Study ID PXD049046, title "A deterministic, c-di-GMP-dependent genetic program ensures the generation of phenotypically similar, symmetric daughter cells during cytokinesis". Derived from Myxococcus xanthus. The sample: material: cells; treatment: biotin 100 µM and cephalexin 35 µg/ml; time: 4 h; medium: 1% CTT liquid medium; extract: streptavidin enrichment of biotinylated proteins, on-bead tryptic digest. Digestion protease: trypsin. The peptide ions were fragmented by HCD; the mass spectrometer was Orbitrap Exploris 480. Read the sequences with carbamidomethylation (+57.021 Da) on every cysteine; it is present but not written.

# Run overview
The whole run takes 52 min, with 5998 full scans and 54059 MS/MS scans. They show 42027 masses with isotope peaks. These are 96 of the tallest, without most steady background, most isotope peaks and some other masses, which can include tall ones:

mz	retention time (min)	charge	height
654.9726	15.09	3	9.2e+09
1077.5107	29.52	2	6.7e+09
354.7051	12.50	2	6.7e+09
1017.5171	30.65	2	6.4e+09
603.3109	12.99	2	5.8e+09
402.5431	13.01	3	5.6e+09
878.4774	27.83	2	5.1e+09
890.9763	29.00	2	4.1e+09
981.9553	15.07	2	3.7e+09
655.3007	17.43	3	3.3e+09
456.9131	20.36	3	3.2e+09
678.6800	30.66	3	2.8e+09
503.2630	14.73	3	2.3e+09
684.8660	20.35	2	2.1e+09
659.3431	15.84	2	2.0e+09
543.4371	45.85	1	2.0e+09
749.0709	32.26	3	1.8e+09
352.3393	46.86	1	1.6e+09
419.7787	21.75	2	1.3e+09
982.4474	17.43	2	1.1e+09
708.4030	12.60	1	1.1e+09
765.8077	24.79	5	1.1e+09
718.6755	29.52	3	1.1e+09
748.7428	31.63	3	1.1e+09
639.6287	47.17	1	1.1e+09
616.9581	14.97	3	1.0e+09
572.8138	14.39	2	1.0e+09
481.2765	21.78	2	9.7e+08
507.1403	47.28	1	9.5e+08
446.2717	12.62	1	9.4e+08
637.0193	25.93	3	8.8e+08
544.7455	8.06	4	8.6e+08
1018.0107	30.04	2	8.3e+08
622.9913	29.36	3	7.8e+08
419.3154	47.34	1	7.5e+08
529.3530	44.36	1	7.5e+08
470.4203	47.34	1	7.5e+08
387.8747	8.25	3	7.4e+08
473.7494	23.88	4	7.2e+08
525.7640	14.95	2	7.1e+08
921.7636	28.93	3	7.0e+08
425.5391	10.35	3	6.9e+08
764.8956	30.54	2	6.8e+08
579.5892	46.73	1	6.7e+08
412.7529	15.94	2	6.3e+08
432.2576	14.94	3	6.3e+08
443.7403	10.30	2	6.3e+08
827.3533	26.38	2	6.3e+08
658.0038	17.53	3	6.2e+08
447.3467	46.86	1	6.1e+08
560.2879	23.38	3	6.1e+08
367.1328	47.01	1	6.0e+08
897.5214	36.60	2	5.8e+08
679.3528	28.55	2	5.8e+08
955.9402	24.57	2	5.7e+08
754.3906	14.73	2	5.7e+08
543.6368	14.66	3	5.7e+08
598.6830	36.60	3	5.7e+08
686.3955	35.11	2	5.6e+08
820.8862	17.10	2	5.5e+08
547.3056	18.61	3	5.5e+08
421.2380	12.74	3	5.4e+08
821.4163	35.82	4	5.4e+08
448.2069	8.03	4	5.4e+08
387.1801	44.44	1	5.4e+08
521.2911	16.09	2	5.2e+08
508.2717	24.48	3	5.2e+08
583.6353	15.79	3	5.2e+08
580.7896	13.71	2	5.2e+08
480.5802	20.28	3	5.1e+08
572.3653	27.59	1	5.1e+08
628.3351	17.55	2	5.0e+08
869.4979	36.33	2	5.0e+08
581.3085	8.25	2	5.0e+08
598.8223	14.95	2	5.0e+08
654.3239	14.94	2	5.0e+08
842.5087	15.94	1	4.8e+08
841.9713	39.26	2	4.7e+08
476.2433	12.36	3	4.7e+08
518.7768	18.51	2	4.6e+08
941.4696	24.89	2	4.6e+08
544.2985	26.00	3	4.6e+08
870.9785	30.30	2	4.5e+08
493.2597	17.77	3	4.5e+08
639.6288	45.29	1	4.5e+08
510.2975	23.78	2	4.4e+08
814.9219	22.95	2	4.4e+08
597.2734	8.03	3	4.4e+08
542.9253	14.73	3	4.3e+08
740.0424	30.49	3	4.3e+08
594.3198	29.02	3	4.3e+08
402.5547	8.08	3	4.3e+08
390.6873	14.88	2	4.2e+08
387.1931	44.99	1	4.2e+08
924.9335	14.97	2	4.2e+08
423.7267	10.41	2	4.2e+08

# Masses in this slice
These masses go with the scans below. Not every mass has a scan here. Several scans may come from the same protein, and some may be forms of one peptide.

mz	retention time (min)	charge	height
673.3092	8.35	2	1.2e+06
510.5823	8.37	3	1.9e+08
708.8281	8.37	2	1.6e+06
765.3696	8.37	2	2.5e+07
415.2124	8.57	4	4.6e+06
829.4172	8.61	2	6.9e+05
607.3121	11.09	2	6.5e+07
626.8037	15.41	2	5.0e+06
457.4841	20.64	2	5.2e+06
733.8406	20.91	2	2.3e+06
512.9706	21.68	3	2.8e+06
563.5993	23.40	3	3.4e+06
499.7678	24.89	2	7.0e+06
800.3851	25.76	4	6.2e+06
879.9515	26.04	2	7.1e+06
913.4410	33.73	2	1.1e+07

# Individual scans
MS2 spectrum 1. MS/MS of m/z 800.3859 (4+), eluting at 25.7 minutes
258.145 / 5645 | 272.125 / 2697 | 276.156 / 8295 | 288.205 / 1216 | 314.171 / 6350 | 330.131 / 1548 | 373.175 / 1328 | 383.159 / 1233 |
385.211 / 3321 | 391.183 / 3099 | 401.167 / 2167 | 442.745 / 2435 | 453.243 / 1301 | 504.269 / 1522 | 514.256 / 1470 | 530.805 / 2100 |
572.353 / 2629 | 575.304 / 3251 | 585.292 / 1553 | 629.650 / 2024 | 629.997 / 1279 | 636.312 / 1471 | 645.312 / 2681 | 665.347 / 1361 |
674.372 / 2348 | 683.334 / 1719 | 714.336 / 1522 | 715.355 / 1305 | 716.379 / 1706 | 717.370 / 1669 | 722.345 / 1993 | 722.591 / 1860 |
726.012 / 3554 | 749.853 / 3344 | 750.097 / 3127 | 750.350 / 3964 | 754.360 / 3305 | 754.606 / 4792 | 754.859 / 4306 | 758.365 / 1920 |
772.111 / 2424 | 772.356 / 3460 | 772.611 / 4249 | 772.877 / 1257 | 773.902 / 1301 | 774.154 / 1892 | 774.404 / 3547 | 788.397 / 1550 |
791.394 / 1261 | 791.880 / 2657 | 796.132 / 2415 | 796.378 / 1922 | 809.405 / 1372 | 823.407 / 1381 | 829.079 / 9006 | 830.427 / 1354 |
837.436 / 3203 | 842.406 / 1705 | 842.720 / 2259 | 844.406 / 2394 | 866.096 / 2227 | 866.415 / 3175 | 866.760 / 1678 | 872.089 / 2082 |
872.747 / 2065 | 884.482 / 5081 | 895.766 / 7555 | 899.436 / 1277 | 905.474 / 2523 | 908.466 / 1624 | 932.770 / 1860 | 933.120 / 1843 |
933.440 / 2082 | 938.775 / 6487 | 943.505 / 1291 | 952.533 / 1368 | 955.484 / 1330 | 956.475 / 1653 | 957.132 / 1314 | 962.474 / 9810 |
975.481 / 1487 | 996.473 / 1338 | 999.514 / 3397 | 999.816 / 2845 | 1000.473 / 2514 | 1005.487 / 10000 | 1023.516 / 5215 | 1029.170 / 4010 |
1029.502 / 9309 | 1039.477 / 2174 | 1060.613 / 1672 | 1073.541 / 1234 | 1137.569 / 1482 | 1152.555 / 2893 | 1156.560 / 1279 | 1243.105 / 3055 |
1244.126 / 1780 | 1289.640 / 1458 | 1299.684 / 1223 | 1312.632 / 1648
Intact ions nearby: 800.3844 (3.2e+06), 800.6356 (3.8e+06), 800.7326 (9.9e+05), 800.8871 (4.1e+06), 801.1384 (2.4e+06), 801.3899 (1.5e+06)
Shortlist:
  LAEAEAEPDKEEAKANAAAHEWYVAIDEK (prob. 99%)
Source protein: Adventurous gliding motility protein AgmX (agmX, Q1D2V2)
Peaks accounted for: y2 = 276.156 | y3 = 391.183 | y4 = 504.269 | y5 = 575.304 | y6 = 674.372 | y7 = 837.436 | y8 = 1023.516 | y9 = 1152.555 | y10 = 1289.640 | y10++ = 645.312 | y15++ = 844.406 | y16++ = 908.466 | y17+++ = 629.650 | y20+++ = 758.365 | y22++ = 1243.105 | y22+++ = 829.079 | y23+++ = 872.089 | y24+++ = 895.766 | y25+++ = 938.775 | y26+++ = 962.474 | y27+++ = 1005.487 | y27++++ = 754.360 | y28+++ = 1029.170 | b3 = 314.171 | b4 = 385.211 | b5 = 514.256 | b6 = 585.292 | b7 = 714.336 | b15++ = 791.880 | b21+++ = 726.012 | b23+++ = 842.406 | b24++ = 1312.632 | y2-H2O = 258.145 | y3-H2O = 373.175 | y10-H2O++ = 636.312 | y16-H2O++ = 899.436 | parent-NH3++++ = 796.132 | int AEA = 272.125 | int EAE = 330.131 | int AEAE = 401.167 | y27++++ M+1 = 754.606 | y27++++ M+2 = 754.859 | parent-NH3++++ M+1 = 796.378 | y28+++ M+1 = 1029.502

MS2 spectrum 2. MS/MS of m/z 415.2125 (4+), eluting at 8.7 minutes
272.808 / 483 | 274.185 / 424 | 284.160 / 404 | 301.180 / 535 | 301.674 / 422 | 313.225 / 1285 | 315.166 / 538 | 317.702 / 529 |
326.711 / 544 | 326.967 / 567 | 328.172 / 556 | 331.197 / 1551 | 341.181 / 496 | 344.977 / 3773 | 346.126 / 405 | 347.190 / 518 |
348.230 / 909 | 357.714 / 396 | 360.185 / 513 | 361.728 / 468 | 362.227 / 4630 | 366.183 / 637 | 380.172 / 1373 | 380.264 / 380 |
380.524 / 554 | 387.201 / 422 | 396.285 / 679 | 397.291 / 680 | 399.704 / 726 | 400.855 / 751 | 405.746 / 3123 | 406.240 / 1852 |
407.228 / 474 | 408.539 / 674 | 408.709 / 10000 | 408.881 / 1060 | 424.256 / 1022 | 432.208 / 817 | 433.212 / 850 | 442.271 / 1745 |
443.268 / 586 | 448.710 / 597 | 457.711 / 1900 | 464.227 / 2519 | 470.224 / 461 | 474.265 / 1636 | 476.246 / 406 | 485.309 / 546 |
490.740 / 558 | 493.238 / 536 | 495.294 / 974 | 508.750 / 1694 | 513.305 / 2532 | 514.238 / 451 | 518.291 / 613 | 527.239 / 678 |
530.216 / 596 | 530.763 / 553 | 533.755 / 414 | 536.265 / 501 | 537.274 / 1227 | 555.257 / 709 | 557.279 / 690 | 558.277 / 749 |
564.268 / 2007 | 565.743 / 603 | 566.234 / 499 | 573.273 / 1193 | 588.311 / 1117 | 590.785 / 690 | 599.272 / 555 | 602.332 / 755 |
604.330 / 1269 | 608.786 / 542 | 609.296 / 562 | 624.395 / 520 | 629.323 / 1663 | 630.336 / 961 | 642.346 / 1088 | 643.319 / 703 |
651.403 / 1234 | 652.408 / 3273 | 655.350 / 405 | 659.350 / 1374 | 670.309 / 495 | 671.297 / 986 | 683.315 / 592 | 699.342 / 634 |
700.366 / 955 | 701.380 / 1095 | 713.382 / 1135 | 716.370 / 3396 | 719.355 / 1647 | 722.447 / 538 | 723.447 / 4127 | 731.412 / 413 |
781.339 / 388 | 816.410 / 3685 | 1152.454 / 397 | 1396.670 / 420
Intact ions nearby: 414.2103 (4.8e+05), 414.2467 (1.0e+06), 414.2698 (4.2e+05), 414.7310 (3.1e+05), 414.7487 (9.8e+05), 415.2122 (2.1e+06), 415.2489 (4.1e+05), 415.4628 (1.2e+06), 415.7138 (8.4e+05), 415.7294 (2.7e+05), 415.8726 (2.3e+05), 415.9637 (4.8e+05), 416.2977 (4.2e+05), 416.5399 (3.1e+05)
Shortlist:
  KLAEAEAEPDKEEAK (prob. 99%)
Source protein: Adventurous gliding motility protein AgmX (agmX, Q1D2V2)
Peaks accounted for: y3 = 347.190 | y5 = 604.330 | y6 = 719.355 | y6++ = 360.185 | y7 = 816.410 | y7++ = 408.709 | y7+++ = 272.808 | y9++ = 508.750 | y10++ = 573.273 | y11++ = 608.786 | b3 = 313.225 | b4 = 442.271 | b5 = 513.305 | b6 = 642.346 | b7 = 713.382 | y7-H2O++ = 399.704 | y8-H2O++ = 464.227 | y10-H2O++ = 564.268 | b4-H2O = 424.256 | b5-H2O = 495.294 | a5 = 485.309 | int PDK = 341.181 | int EPDK = 470.224 | int PDKEEA = 670.309

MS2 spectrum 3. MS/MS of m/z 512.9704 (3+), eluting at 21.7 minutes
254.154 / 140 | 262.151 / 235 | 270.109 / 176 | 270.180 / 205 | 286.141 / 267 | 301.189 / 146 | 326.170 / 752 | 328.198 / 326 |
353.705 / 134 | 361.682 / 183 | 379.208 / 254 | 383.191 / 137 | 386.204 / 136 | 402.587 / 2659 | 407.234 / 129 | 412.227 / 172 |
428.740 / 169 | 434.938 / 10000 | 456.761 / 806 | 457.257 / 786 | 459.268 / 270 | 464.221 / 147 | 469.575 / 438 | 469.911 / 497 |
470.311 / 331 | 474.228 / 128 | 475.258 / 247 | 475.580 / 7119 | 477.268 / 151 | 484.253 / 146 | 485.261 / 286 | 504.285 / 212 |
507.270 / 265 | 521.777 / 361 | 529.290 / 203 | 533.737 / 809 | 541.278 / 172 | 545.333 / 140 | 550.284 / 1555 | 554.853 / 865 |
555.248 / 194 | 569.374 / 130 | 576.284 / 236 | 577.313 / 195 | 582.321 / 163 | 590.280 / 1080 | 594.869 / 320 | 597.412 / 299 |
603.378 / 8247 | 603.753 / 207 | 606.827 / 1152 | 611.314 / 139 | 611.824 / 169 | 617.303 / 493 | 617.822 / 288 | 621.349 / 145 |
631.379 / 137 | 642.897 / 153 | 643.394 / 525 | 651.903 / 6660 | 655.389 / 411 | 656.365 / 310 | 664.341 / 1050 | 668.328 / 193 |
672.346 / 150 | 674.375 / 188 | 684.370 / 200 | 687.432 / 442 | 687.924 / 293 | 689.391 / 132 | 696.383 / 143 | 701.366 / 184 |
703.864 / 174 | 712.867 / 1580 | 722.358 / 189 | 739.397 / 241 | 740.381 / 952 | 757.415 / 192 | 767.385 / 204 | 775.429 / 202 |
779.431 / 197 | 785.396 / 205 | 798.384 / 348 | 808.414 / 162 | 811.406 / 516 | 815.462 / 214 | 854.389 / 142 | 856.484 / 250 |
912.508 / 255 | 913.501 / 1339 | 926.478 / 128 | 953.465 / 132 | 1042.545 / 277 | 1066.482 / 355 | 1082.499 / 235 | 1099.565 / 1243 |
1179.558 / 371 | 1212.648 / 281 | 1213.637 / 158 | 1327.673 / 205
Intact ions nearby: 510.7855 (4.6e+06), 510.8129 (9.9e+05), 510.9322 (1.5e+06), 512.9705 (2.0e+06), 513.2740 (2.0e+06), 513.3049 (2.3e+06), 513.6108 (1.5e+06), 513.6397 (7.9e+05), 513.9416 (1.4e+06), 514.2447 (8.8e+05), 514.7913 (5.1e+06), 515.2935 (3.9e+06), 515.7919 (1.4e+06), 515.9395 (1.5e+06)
Shortlist:
  YAPPGQAVRPLLVR (prob. 90%)
Source protein: Uncharacterized protein (MXAN_2462, Q1D9J1)
Peaks accounted for: y5 = 597.412 | y10++ = 554.853 | y11++ = 603.378 | y11+++ = 402.587 | y12++ = 651.903 | y12+++ = 434.938 | y13++ = 687.432 | y11-NH3++ = 594.869 | y12-NH3++ = 643.394 | b8-NH3 = 767.385

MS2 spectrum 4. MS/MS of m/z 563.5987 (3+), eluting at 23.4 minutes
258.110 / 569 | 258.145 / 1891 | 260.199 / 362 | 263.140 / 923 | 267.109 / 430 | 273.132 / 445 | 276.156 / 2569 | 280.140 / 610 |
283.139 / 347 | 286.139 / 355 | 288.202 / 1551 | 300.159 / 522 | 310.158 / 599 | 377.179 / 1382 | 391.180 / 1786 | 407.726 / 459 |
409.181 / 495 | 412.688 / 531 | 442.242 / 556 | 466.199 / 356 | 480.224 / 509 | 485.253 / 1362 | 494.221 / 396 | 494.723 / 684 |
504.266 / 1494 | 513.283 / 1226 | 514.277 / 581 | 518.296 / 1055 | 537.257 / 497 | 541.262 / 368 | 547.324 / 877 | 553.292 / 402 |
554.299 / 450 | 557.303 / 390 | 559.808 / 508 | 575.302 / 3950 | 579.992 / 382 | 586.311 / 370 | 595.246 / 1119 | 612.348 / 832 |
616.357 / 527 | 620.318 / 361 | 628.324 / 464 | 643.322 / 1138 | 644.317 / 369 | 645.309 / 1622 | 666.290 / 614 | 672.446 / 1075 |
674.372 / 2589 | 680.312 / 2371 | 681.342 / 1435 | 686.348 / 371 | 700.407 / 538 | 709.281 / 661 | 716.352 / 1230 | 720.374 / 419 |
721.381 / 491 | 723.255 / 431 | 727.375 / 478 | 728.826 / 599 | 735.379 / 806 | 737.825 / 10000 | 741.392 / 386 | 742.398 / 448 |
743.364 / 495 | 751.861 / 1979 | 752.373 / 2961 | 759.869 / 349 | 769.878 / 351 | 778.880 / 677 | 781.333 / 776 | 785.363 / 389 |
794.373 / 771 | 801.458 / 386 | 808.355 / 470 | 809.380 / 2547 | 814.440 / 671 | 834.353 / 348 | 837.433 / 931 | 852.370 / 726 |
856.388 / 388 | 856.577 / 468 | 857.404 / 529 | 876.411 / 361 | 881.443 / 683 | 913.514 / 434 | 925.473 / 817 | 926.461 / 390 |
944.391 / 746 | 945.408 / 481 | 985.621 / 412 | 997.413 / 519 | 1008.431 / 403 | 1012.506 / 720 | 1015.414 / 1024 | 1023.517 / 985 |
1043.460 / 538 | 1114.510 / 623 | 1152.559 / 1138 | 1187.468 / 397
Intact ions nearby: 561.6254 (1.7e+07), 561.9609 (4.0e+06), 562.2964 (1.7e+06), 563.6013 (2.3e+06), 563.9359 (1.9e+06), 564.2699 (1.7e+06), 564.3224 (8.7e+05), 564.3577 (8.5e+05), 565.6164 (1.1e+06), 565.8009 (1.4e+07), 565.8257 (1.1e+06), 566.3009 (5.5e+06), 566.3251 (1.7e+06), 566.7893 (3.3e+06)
Against scan 1, the neutral mass is about 1509.74 Da lighter. Recurring here: scan 1's y3, y4, y5, y6, y7, y8, y9 and y10++.
Shortlist:
  AN(+0.98)AAAHEWYVAIDEK (prob. 98%)
Source protein: Adventurous gliding motility protein AgmX (agmX, Q1D2V2)
Peaks accounted for: y2 = 276.156 | y3 = 391.180 | y4 = 504.266 | y5 = 575.302 | y6 = 674.372 | y7 = 837.433 | y8 = 1023.517 | y9 = 1152.559 | y10++ = 645.309 | y12++ = 716.352 | y13++ = 751.861 | y14++ = 809.380 | b3 = 258.110 | b7 = 666.290 | b8 = 852.370 | b9 = 1015.414 | b10 = 1114.510 | y2-H2O = 258.145 | y5-H2O = 557.303 | y13-NH3++ = 743.364 | b8-H2O = 834.353 | b9-H2O = 997.413 | int AAH = 280.140 | int AAHE = 409.181

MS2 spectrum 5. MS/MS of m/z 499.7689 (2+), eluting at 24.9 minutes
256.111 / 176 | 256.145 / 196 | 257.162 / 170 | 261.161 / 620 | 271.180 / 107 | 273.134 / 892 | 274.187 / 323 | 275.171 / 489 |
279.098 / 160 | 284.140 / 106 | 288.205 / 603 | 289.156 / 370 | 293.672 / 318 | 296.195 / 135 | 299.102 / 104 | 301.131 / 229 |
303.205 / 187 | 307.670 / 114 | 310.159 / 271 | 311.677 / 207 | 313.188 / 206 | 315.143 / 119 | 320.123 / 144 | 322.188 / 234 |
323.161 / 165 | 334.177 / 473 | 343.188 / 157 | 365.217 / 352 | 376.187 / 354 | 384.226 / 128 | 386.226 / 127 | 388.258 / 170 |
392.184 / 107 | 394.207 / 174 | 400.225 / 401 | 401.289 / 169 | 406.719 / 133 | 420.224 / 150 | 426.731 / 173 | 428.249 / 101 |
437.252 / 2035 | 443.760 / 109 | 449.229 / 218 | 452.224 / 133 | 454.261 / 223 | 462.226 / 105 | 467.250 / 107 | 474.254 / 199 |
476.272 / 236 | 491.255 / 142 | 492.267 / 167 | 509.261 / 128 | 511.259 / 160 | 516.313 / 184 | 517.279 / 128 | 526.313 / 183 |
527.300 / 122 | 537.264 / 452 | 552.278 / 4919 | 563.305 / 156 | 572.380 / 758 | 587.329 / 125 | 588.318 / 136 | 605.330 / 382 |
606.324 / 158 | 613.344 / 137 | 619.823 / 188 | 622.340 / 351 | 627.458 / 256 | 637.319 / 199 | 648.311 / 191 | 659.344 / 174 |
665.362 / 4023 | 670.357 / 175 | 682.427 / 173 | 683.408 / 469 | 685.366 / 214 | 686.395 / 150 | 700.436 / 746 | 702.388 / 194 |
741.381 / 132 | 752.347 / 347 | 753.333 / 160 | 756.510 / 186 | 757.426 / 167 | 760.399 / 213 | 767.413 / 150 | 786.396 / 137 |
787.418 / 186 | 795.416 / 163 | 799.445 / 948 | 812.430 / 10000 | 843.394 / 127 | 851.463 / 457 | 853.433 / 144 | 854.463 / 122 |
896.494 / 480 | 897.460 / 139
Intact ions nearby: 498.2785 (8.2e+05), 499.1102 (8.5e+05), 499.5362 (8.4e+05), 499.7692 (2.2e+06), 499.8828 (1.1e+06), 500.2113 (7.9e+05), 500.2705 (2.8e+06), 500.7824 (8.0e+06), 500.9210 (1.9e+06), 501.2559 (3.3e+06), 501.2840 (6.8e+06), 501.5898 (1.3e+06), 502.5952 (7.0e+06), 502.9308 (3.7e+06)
Shortlist:
  SVFLDYVR (prob. 99%)
Source protein: ABC transporter (BHS09_19595, A0AAE6G174)
Peaks accounted for: y2 = 274.187 | y3 = 437.252 | y4 = 552.278 | y5 = 665.362 | y6 = 812.430 | y6++ = 406.719 | b3 = 334.177 | y2-NH3 = 257.162 | y3-NH3 = 420.224 | parent-NH3++ = 491.255 | int FL = 261.161 | int DY = 279.098 | int FLD = 376.187 | int LDY = 392.184

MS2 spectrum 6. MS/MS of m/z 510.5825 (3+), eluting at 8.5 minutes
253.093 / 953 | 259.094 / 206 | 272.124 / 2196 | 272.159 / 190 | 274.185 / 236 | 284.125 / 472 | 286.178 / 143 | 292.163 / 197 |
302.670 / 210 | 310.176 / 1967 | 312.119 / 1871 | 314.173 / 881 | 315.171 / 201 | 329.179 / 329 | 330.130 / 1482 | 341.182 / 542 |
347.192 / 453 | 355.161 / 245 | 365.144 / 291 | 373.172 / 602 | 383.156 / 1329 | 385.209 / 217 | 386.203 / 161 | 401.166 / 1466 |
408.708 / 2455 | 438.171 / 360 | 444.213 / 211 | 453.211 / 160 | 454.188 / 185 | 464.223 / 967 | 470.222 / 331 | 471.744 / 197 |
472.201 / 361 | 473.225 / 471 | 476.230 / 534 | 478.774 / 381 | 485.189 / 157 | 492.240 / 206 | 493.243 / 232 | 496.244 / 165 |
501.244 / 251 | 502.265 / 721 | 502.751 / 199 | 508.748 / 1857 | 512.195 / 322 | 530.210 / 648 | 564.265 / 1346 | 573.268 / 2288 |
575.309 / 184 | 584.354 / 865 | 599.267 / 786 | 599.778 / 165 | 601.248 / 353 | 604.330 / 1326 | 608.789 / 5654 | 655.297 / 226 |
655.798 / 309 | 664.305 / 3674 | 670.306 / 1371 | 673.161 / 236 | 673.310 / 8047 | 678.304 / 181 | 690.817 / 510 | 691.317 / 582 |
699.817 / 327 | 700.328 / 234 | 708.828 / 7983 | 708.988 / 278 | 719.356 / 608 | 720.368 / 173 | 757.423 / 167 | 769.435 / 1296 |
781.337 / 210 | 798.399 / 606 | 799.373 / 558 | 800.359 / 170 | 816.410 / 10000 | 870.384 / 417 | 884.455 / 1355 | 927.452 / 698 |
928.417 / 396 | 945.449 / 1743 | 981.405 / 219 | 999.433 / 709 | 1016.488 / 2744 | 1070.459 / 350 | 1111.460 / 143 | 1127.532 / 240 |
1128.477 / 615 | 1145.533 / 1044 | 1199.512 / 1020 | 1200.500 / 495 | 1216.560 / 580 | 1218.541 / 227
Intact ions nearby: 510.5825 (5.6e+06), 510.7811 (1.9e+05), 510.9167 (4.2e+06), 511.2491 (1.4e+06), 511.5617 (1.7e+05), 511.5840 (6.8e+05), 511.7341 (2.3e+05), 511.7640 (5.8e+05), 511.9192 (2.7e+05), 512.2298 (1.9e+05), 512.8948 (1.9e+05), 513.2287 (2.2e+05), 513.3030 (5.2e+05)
Relative to scan 2, the neutral mass is about 128.10 Da lighter. The peaks in common include scan 2's y3, y5, y6, y7, y7++, y9++, y10++ and y11++. Shifted by that mass: scan 2's b4 to 314.173 (b3 here), b5 to 385.209 (b4 here).
Shortlist:
  LAEAEAEPDKEEAK (prob. 99%)
Source protein: Adventurous gliding motility protein AgmX (agmX, Q1D2V2)
Peaks accounted for: y3 = 347.192 | y4 = 476.230 | y5 = 604.330 | y5++ = 302.670 | y6 = 719.356 | y7 = 816.410 | y7++ = 408.708 | y8 = 945.449 | y8++ = 473.225 | y9 = 1016.488 | y9++ = 508.748 | y10 = 1145.533 | y10++ = 573.268 | y11 = 1216.560 | y11++ = 608.789 | y12++ = 673.310 | y13++ = 708.828 | b3 = 314.173 | b4 = 385.209 | y3-H2O = 329.179 | y7-H2O = 798.399 | y7-NH3 = 799.373 | y8-H2O = 927.452 | y8-NH3 = 928.417 | y8-H2O++ = 464.223 | y10-H2O = 1127.532 | y10-H2O++ = 564.265 | y11-H2O++ = 599.778 | y12-H2O++ = 664.305 | y13-H2O++ = 699.817 | b5-H2O = 496.244 | a3 = 286.178 | int EE = 259.094 | int AEA = 272.124 | int EAE-H2O = 312.119 | int EAE = 330.130 | int PDK = 341.182 | int DKE-H2O = 355.161 | int DKE = 373.172 | int AEAE = 401.166 | int EPDK = 470.222 | int PDKEE = 599.267 | int PDKEEA = 670.306
Likely co-fragmented peptide: HDGQPLAQR/2 at m/z 511.26, with b2 = 253.093 | b4 = 438.171 | y5 = 584.354 | y7 = 769.435 | y8 = 884.455

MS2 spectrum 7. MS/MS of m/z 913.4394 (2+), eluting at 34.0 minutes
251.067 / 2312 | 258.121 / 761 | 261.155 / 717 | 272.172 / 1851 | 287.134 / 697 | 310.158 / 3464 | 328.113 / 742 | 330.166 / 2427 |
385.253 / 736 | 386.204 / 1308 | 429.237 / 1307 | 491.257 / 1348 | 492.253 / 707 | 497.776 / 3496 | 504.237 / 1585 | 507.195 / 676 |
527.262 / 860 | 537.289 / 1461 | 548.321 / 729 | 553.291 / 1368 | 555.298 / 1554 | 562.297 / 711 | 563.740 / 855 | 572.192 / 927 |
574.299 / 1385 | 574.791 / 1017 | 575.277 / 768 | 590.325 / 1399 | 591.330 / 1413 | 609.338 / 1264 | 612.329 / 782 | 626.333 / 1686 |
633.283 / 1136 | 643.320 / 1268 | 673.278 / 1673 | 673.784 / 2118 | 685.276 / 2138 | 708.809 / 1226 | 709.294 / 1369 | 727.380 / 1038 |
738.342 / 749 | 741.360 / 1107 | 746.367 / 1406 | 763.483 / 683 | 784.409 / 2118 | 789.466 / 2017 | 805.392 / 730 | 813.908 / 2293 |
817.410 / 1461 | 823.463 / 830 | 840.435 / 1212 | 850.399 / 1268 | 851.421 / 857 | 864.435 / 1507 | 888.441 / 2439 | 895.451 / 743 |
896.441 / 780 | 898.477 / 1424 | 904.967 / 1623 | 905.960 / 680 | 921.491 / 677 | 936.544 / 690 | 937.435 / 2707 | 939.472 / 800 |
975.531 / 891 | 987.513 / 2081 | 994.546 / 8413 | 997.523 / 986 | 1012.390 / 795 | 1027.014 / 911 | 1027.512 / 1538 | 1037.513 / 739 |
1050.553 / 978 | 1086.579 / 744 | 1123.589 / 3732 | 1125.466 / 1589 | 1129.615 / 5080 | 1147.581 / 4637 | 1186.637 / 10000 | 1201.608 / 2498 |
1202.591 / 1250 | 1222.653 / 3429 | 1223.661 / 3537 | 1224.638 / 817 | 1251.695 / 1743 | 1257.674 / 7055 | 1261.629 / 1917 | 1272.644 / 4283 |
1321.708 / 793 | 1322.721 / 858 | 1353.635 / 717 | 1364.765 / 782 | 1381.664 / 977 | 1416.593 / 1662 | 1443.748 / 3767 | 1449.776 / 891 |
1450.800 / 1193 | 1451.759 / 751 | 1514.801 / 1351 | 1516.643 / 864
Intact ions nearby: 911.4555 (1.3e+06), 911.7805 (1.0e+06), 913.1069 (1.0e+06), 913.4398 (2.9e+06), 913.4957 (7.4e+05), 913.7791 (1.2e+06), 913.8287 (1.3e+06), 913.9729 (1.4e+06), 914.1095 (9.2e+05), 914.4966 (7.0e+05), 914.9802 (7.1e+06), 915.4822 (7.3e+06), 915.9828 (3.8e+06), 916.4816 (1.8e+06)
Shortlist: no peptide assigned
A peptide near this m/z would explain some peaks: MMGHDLPDDLYGAVVEPLGHVSAASR/3 at m/z 913.11, with y5 = 491.257 | b5 = 572.192 | y6 = 590.325 | b6 = 685.276 | y7 = 727.380 | y8 = 784.409 | y10 = 994.546 | b9 = 1012.390 | y11 = 1123.589 | b10 = 1125.466 | y12 = 1222.653 | b13 = 1416.593 | y15 = 1449.776

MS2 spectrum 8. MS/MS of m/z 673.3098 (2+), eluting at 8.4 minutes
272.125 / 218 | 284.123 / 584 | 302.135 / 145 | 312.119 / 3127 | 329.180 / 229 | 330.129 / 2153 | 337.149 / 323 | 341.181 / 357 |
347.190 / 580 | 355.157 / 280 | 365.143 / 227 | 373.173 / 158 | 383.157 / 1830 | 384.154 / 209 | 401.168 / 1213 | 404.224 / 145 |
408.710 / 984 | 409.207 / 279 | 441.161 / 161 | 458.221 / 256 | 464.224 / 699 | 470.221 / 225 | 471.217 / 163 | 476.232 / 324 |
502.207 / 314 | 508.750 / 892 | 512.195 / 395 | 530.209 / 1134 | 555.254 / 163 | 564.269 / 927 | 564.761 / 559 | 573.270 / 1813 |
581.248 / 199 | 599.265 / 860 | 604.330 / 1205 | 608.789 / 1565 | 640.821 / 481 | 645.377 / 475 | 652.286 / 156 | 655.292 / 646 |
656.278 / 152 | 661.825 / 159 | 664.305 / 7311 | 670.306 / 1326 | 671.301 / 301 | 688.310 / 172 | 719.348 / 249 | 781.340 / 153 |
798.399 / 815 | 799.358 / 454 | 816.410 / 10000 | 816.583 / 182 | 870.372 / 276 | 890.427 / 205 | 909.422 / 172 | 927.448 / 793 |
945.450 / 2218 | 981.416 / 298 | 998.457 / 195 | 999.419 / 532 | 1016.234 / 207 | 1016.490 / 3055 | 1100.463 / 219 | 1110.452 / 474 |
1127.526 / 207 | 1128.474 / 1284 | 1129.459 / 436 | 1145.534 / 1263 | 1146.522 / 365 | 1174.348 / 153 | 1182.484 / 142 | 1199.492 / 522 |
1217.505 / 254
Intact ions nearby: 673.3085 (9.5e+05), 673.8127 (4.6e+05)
Relative to scan 6, this peptide measures about 184.12 Da lighter. The two peak together, so the shorter may have broken off the longer in the ion source. The peaks in common include scan 6's y7, y7++, y8, y9, y9++, y10, y10++ and y11++.
Shortlist:
  EAEAEPDKEEAK (prob. 99%)
Source protein: Adventurous gliding motility protein AgmX (agmX, Q1D2V2)
Peaks accounted for: y3 = 347.190 | y4 = 476.232 | y5 = 604.330 | y6 = 719.348 | y7 = 816.410 | y7++ = 408.710 | y8 = 945.450 | y9 = 1016.490 | y9++ = 508.750 | y10 = 1145.534 | y10++ = 573.270 | y11++ = 608.789 | b3 = 330.129 | b4 = 401.168 | b5 = 530.209 | b8 = 870.372 | b9 = 999.419 | b10 = 1128.474 | b11 = 1199.492 | y3-H2O = 329.180 | y4-H2O = 458.221 | y7-H2O = 798.399 | y8-H2O = 927.448 | y8-H2O++ = 464.224 | y10-H2O = 1127.526 | y10-H2O++ = 564.269 | y10-NH3++ = 564.761 | b3-H2O = 312.119 | b4-H2O = 383.157 | b5-H2O = 512.195 | b9-H2O = 981.416 | b10-H2O = 1110.452 | b11-NH3 = 1182.484 | a3 = 302.135 | a4 = 373.173 | parent-H2O++ = 664.305 | int AEA = 272.125 | int PDK = 341.181 | int EPDK = 470.221 | int PDKEE = 599.265 | int PDKEEA = 670.306

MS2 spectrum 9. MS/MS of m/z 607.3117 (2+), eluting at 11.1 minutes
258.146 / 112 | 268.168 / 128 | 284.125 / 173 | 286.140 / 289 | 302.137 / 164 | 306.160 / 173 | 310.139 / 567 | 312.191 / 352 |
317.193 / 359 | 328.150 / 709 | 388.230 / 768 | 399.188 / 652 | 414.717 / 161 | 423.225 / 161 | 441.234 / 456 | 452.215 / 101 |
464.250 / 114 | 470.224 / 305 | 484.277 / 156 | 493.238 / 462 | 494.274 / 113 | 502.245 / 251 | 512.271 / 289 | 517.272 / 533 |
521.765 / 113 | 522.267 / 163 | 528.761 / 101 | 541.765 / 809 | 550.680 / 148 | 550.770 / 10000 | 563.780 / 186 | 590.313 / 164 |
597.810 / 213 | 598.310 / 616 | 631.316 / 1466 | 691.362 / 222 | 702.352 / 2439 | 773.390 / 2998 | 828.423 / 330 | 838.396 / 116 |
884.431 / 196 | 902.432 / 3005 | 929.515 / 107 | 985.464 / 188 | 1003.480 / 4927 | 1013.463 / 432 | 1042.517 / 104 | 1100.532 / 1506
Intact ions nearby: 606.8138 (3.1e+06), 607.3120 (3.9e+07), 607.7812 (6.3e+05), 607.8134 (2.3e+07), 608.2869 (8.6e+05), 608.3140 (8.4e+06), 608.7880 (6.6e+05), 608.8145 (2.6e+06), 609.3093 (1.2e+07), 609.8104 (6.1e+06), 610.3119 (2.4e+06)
Shortlist:
  IPTEAANEAAAR (prob. 99%)
Source protein: Adventurous gliding motility protein AgmX (agmX, Q1D2V2)
Peaks accounted for: y3 = 317.193 | y4 = 388.230 | y5 = 517.272 | y6 = 631.316 | y7 = 702.352 | y8 = 773.390 | y9 = 902.432 | y10 = 1003.480 | y10++ = 502.245 | y11 = 1100.532 | y11++ = 550.770 | b3 = 312.191 | b4 = 441.234 | b5 = 512.271 | y10-H2O = 985.464 | y10-H2O++ = 493.238 | y11-H2O++ = 541.765 | b4-H2O = 423.225 | a5 = 484.277 | parent-H2O++ = 598.310 | int TEA-H2O = 284.125 | int TEA = 302.137 | int PTE-H2O = 310.139 | int PTE = 328.150 | int PTEA = 399.188 | int PTEAA = 470.224
Likely co-fragmented peptide: GIDVHTGSAVEK/2 at m/z 606.81, with b3 = 286.140 | b5 = 522.267 | y6 = 590.313 | y7 = 691.362 | y8 = 828.423 | y10 = 1042.517

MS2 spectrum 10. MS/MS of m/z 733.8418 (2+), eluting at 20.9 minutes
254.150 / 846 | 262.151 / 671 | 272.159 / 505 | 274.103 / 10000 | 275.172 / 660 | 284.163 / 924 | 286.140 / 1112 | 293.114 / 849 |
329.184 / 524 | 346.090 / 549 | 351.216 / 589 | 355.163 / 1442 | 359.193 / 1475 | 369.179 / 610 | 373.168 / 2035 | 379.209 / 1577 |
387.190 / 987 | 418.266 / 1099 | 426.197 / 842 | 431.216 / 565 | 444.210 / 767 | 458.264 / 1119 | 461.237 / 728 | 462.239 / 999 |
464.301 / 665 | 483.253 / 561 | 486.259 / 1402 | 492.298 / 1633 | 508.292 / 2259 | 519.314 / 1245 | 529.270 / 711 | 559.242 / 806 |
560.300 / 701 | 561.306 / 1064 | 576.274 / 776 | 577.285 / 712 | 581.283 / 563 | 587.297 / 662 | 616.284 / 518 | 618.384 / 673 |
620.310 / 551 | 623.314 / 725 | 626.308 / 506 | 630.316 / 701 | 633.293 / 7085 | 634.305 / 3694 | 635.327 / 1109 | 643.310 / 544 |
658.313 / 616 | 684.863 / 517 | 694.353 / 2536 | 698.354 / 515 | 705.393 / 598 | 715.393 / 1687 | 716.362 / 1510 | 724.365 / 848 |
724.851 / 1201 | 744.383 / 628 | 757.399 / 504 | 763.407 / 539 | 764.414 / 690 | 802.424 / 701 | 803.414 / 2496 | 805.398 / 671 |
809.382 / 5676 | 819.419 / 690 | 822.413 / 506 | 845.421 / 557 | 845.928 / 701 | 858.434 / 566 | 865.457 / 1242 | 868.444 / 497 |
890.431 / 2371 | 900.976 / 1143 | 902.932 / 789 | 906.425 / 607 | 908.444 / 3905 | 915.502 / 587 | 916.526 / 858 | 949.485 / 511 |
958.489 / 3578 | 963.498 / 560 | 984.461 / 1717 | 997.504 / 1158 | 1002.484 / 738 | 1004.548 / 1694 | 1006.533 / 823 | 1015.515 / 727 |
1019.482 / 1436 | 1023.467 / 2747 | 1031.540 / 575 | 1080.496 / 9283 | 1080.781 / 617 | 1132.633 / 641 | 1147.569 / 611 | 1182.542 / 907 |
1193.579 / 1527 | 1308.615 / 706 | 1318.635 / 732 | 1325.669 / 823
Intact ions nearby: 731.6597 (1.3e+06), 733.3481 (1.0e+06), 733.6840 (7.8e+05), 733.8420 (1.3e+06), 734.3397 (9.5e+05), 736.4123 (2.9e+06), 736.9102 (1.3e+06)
Shortlist:
  TGDLGDVDADGYLR (prob. 99%)
Source protein: Long-chain fatty acid--CoA ligase (BHS09_35875, A0AAE6KVW2)
Peaks accounted for: y4 = 508.292 | y5 = 623.314 | y6 = 694.353 | y7 = 809.382 | y8 = 908.444 | y9 = 1023.467 | y10 = 1080.496 | y11 = 1193.579 | y12 = 1308.615 | b3 = 274.103 | b4 = 387.190 | b5 = 444.210 | b6 = 559.242 | b7 = 658.313 | y8-H2O = 890.431 | b4-H2O = 369.179 | b5-H2O = 426.197 | a4 = 359.193 | int GDL = 286.140

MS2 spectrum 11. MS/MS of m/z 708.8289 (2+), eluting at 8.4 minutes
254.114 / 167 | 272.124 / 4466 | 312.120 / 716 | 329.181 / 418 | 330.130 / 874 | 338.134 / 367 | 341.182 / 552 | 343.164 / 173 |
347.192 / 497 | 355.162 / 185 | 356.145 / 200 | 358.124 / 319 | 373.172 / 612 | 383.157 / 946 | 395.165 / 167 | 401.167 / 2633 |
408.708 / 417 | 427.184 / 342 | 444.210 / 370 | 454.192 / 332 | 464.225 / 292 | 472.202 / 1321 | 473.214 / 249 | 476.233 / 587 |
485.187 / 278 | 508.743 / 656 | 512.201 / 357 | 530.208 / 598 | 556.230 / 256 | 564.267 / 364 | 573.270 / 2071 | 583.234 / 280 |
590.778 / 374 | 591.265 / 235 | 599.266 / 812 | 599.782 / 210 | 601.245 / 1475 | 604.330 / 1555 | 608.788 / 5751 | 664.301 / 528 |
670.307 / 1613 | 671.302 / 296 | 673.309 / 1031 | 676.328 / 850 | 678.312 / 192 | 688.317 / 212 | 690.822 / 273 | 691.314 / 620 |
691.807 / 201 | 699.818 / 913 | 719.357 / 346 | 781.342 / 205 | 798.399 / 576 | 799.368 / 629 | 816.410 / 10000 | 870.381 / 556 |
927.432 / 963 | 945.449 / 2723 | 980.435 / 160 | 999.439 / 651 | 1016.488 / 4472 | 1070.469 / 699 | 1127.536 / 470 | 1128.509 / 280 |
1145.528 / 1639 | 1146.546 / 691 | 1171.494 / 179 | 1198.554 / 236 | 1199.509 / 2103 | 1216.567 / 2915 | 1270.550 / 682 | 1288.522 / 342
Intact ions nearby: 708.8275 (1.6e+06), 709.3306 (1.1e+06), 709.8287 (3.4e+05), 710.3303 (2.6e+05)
Against scan 8, the neutral mass is about 71.04 Da heavier. The two peak together, so the shorter may have broken off the longer in the ion source. Recurring here: that scan's y7, y7++, y8, y9, y9++, y10, y10++ and y11++. Moved by the same mass: scan 8's b3 to 401.167 (b4 here), b4 to 472.202 (b5 here), b5 to 601.245 (b6 here), b9 to 1070.469 (b10 here), b10 to 1199.509 (b11 here).
Shortlist:
  AEAEAEPDKEEAK (prob. 99%)
Source protein: Adventurous gliding motility protein AgmX (agmX, Q1D2V2)
Peaks accounted for: y3 = 347.192 | y4 = 476.233 | y5 = 604.330 | y6 = 719.357 | y7 = 816.410 | y7++ = 408.708 | y8 = 945.449 | y9 = 1016.488 | y9++ = 508.743 | y10 = 1145.528 | y10++ = 573.270 | y11 = 1216.567 | y11++ = 608.788 | y12++ = 673.309 | b3 = 272.124 | b4 = 401.167 | b5 = 472.202 | b6 = 601.245 | b10 = 1070.469 | b11 = 1199.509 | b12 = 1270.550 | y3-H2O = 329.181 | y7-H2O = 798.399 | y8-H2O = 927.432 | y8-H2O++ = 464.225 | y10-NH3 = 1128.509 | y10-H2O++ = 564.267 | y11-H2O = 1198.554 | y11-H2O++ = 599.782 | y12-H2O++ = 664.301 | b3-H2O = 254.114 | b4-H2O = 383.157 | b5-H2O = 454.192 | b6-H2O = 583.234 | a4 = 373.172 | a5 = 444.210 | parent-H2O++ = 699.818 | int EAE-H2O = 312.120 | int EAE = 330.130 | int PDK = 341.182 | int EAEP = 427.184 | int PDKEE = 599.266 | int PDKEEA = 670.307

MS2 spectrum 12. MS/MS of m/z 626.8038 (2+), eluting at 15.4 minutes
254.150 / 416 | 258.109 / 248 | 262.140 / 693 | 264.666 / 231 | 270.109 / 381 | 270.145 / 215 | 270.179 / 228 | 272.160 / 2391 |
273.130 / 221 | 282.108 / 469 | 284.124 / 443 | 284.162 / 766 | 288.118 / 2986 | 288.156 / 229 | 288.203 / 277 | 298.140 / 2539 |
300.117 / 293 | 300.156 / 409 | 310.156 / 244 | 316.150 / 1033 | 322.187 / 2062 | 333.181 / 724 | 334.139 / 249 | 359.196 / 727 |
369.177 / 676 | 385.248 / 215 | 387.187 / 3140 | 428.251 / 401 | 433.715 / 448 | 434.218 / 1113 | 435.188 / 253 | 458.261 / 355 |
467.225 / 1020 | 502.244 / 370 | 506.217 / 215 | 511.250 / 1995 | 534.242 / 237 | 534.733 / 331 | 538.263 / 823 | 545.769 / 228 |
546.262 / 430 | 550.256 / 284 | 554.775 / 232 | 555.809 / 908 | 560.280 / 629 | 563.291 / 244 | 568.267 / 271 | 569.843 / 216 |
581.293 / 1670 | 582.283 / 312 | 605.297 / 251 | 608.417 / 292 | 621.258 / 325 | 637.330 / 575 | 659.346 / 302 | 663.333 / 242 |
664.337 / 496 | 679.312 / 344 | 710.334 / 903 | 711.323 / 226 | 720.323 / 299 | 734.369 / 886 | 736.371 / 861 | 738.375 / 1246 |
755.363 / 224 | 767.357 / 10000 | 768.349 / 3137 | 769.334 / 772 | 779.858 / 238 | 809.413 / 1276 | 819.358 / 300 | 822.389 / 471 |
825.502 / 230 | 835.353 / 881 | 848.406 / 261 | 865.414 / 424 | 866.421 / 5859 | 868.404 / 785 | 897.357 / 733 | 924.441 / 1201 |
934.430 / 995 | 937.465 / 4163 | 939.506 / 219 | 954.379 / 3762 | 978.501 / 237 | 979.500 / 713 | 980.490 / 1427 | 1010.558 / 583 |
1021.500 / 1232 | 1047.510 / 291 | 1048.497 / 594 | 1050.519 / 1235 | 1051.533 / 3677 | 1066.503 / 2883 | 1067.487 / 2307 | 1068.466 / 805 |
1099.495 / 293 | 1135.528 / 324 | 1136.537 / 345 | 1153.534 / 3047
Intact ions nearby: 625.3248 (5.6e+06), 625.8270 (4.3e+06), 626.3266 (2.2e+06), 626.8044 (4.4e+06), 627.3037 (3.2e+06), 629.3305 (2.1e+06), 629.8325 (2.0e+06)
Shortlist:
  VSEAVGEFTADK (prob. 99%)
Source protein: ABC transporter (BHS09_19595, A0AAE6G174)
Peaks accounted for: y2 = 262.140 | y5 = 581.293 | y6 = 710.334 | y7 = 767.357 | y8 = 866.421 | y8++ = 433.715 | y9 = 937.465 | y10 = 1066.503 | y11 = 1153.534 | b3 = 316.150 | b4 = 387.187 | y8-H2O = 848.406 | y10-H2O = 1048.497 | y11-H2O = 1135.528 | y11-H2O++ = 568.267 | b3-H2O = 298.140 | b4-H2O = 369.177 | a3 = 288.156 | int SEA-H2O = 270.109 | int SEA = 288.118 | int EAV = 300.156 | int GEF = 334.139 | int GEFT = 435.188 | y11-H2O M+1 = 1136.537

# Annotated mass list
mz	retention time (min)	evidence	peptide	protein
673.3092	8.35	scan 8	EAEAEPDKEEAK	agmX
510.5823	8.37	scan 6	LAEAEAEPDKEEAK	agmX
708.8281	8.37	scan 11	AEAEAEPDKEEAK	agmX
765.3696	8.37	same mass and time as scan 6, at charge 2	LAEAEAEPDKEEAK	agmX
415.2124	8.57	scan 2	KLAEAEAEPDKEEAK	agmX
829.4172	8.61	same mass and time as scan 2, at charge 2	KLAEAEAEPDKEEAK	agmX
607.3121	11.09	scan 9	IPTEAANEAAAR	agmX
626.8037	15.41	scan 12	VSEAVGEFTADK	ABC transporter (A0AAE6G174)
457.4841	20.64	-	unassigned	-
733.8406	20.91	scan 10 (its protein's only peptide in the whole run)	TGDLGDVDADGYLR	Long-chain fatty acid--CoA ligase (A0AAE6KVW2) (rests on one peptide)
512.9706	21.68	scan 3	YAPPGQAVRPLLVR	Uncharacterized protein (Q1D9J1)
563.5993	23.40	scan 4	AN(+0.98)AAAHEWYVAIDEK	agmX
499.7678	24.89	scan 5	SVFLDYVR	ABC transporter (A0AAE6G174)
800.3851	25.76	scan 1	LAEAEAEPDKEEAKANAAAHEWYVAIDEK	agmX
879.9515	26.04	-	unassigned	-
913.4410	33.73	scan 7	unassigned	-

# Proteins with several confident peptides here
- Scans 1, 2, 4, 6, 8, 9 and 11: 7 peptides of Adventurous gliding motility protein AgmX (agmX, Q1D2V2). These scans cover residues 110-121 and 130-159 of its 674 residues.
- Scans 5 and 12: 2 peptides of ABC transporter (BHS09_19595, A0AAE6G174). These scans cover residues 285-296 and 301-308 of its 500 residues.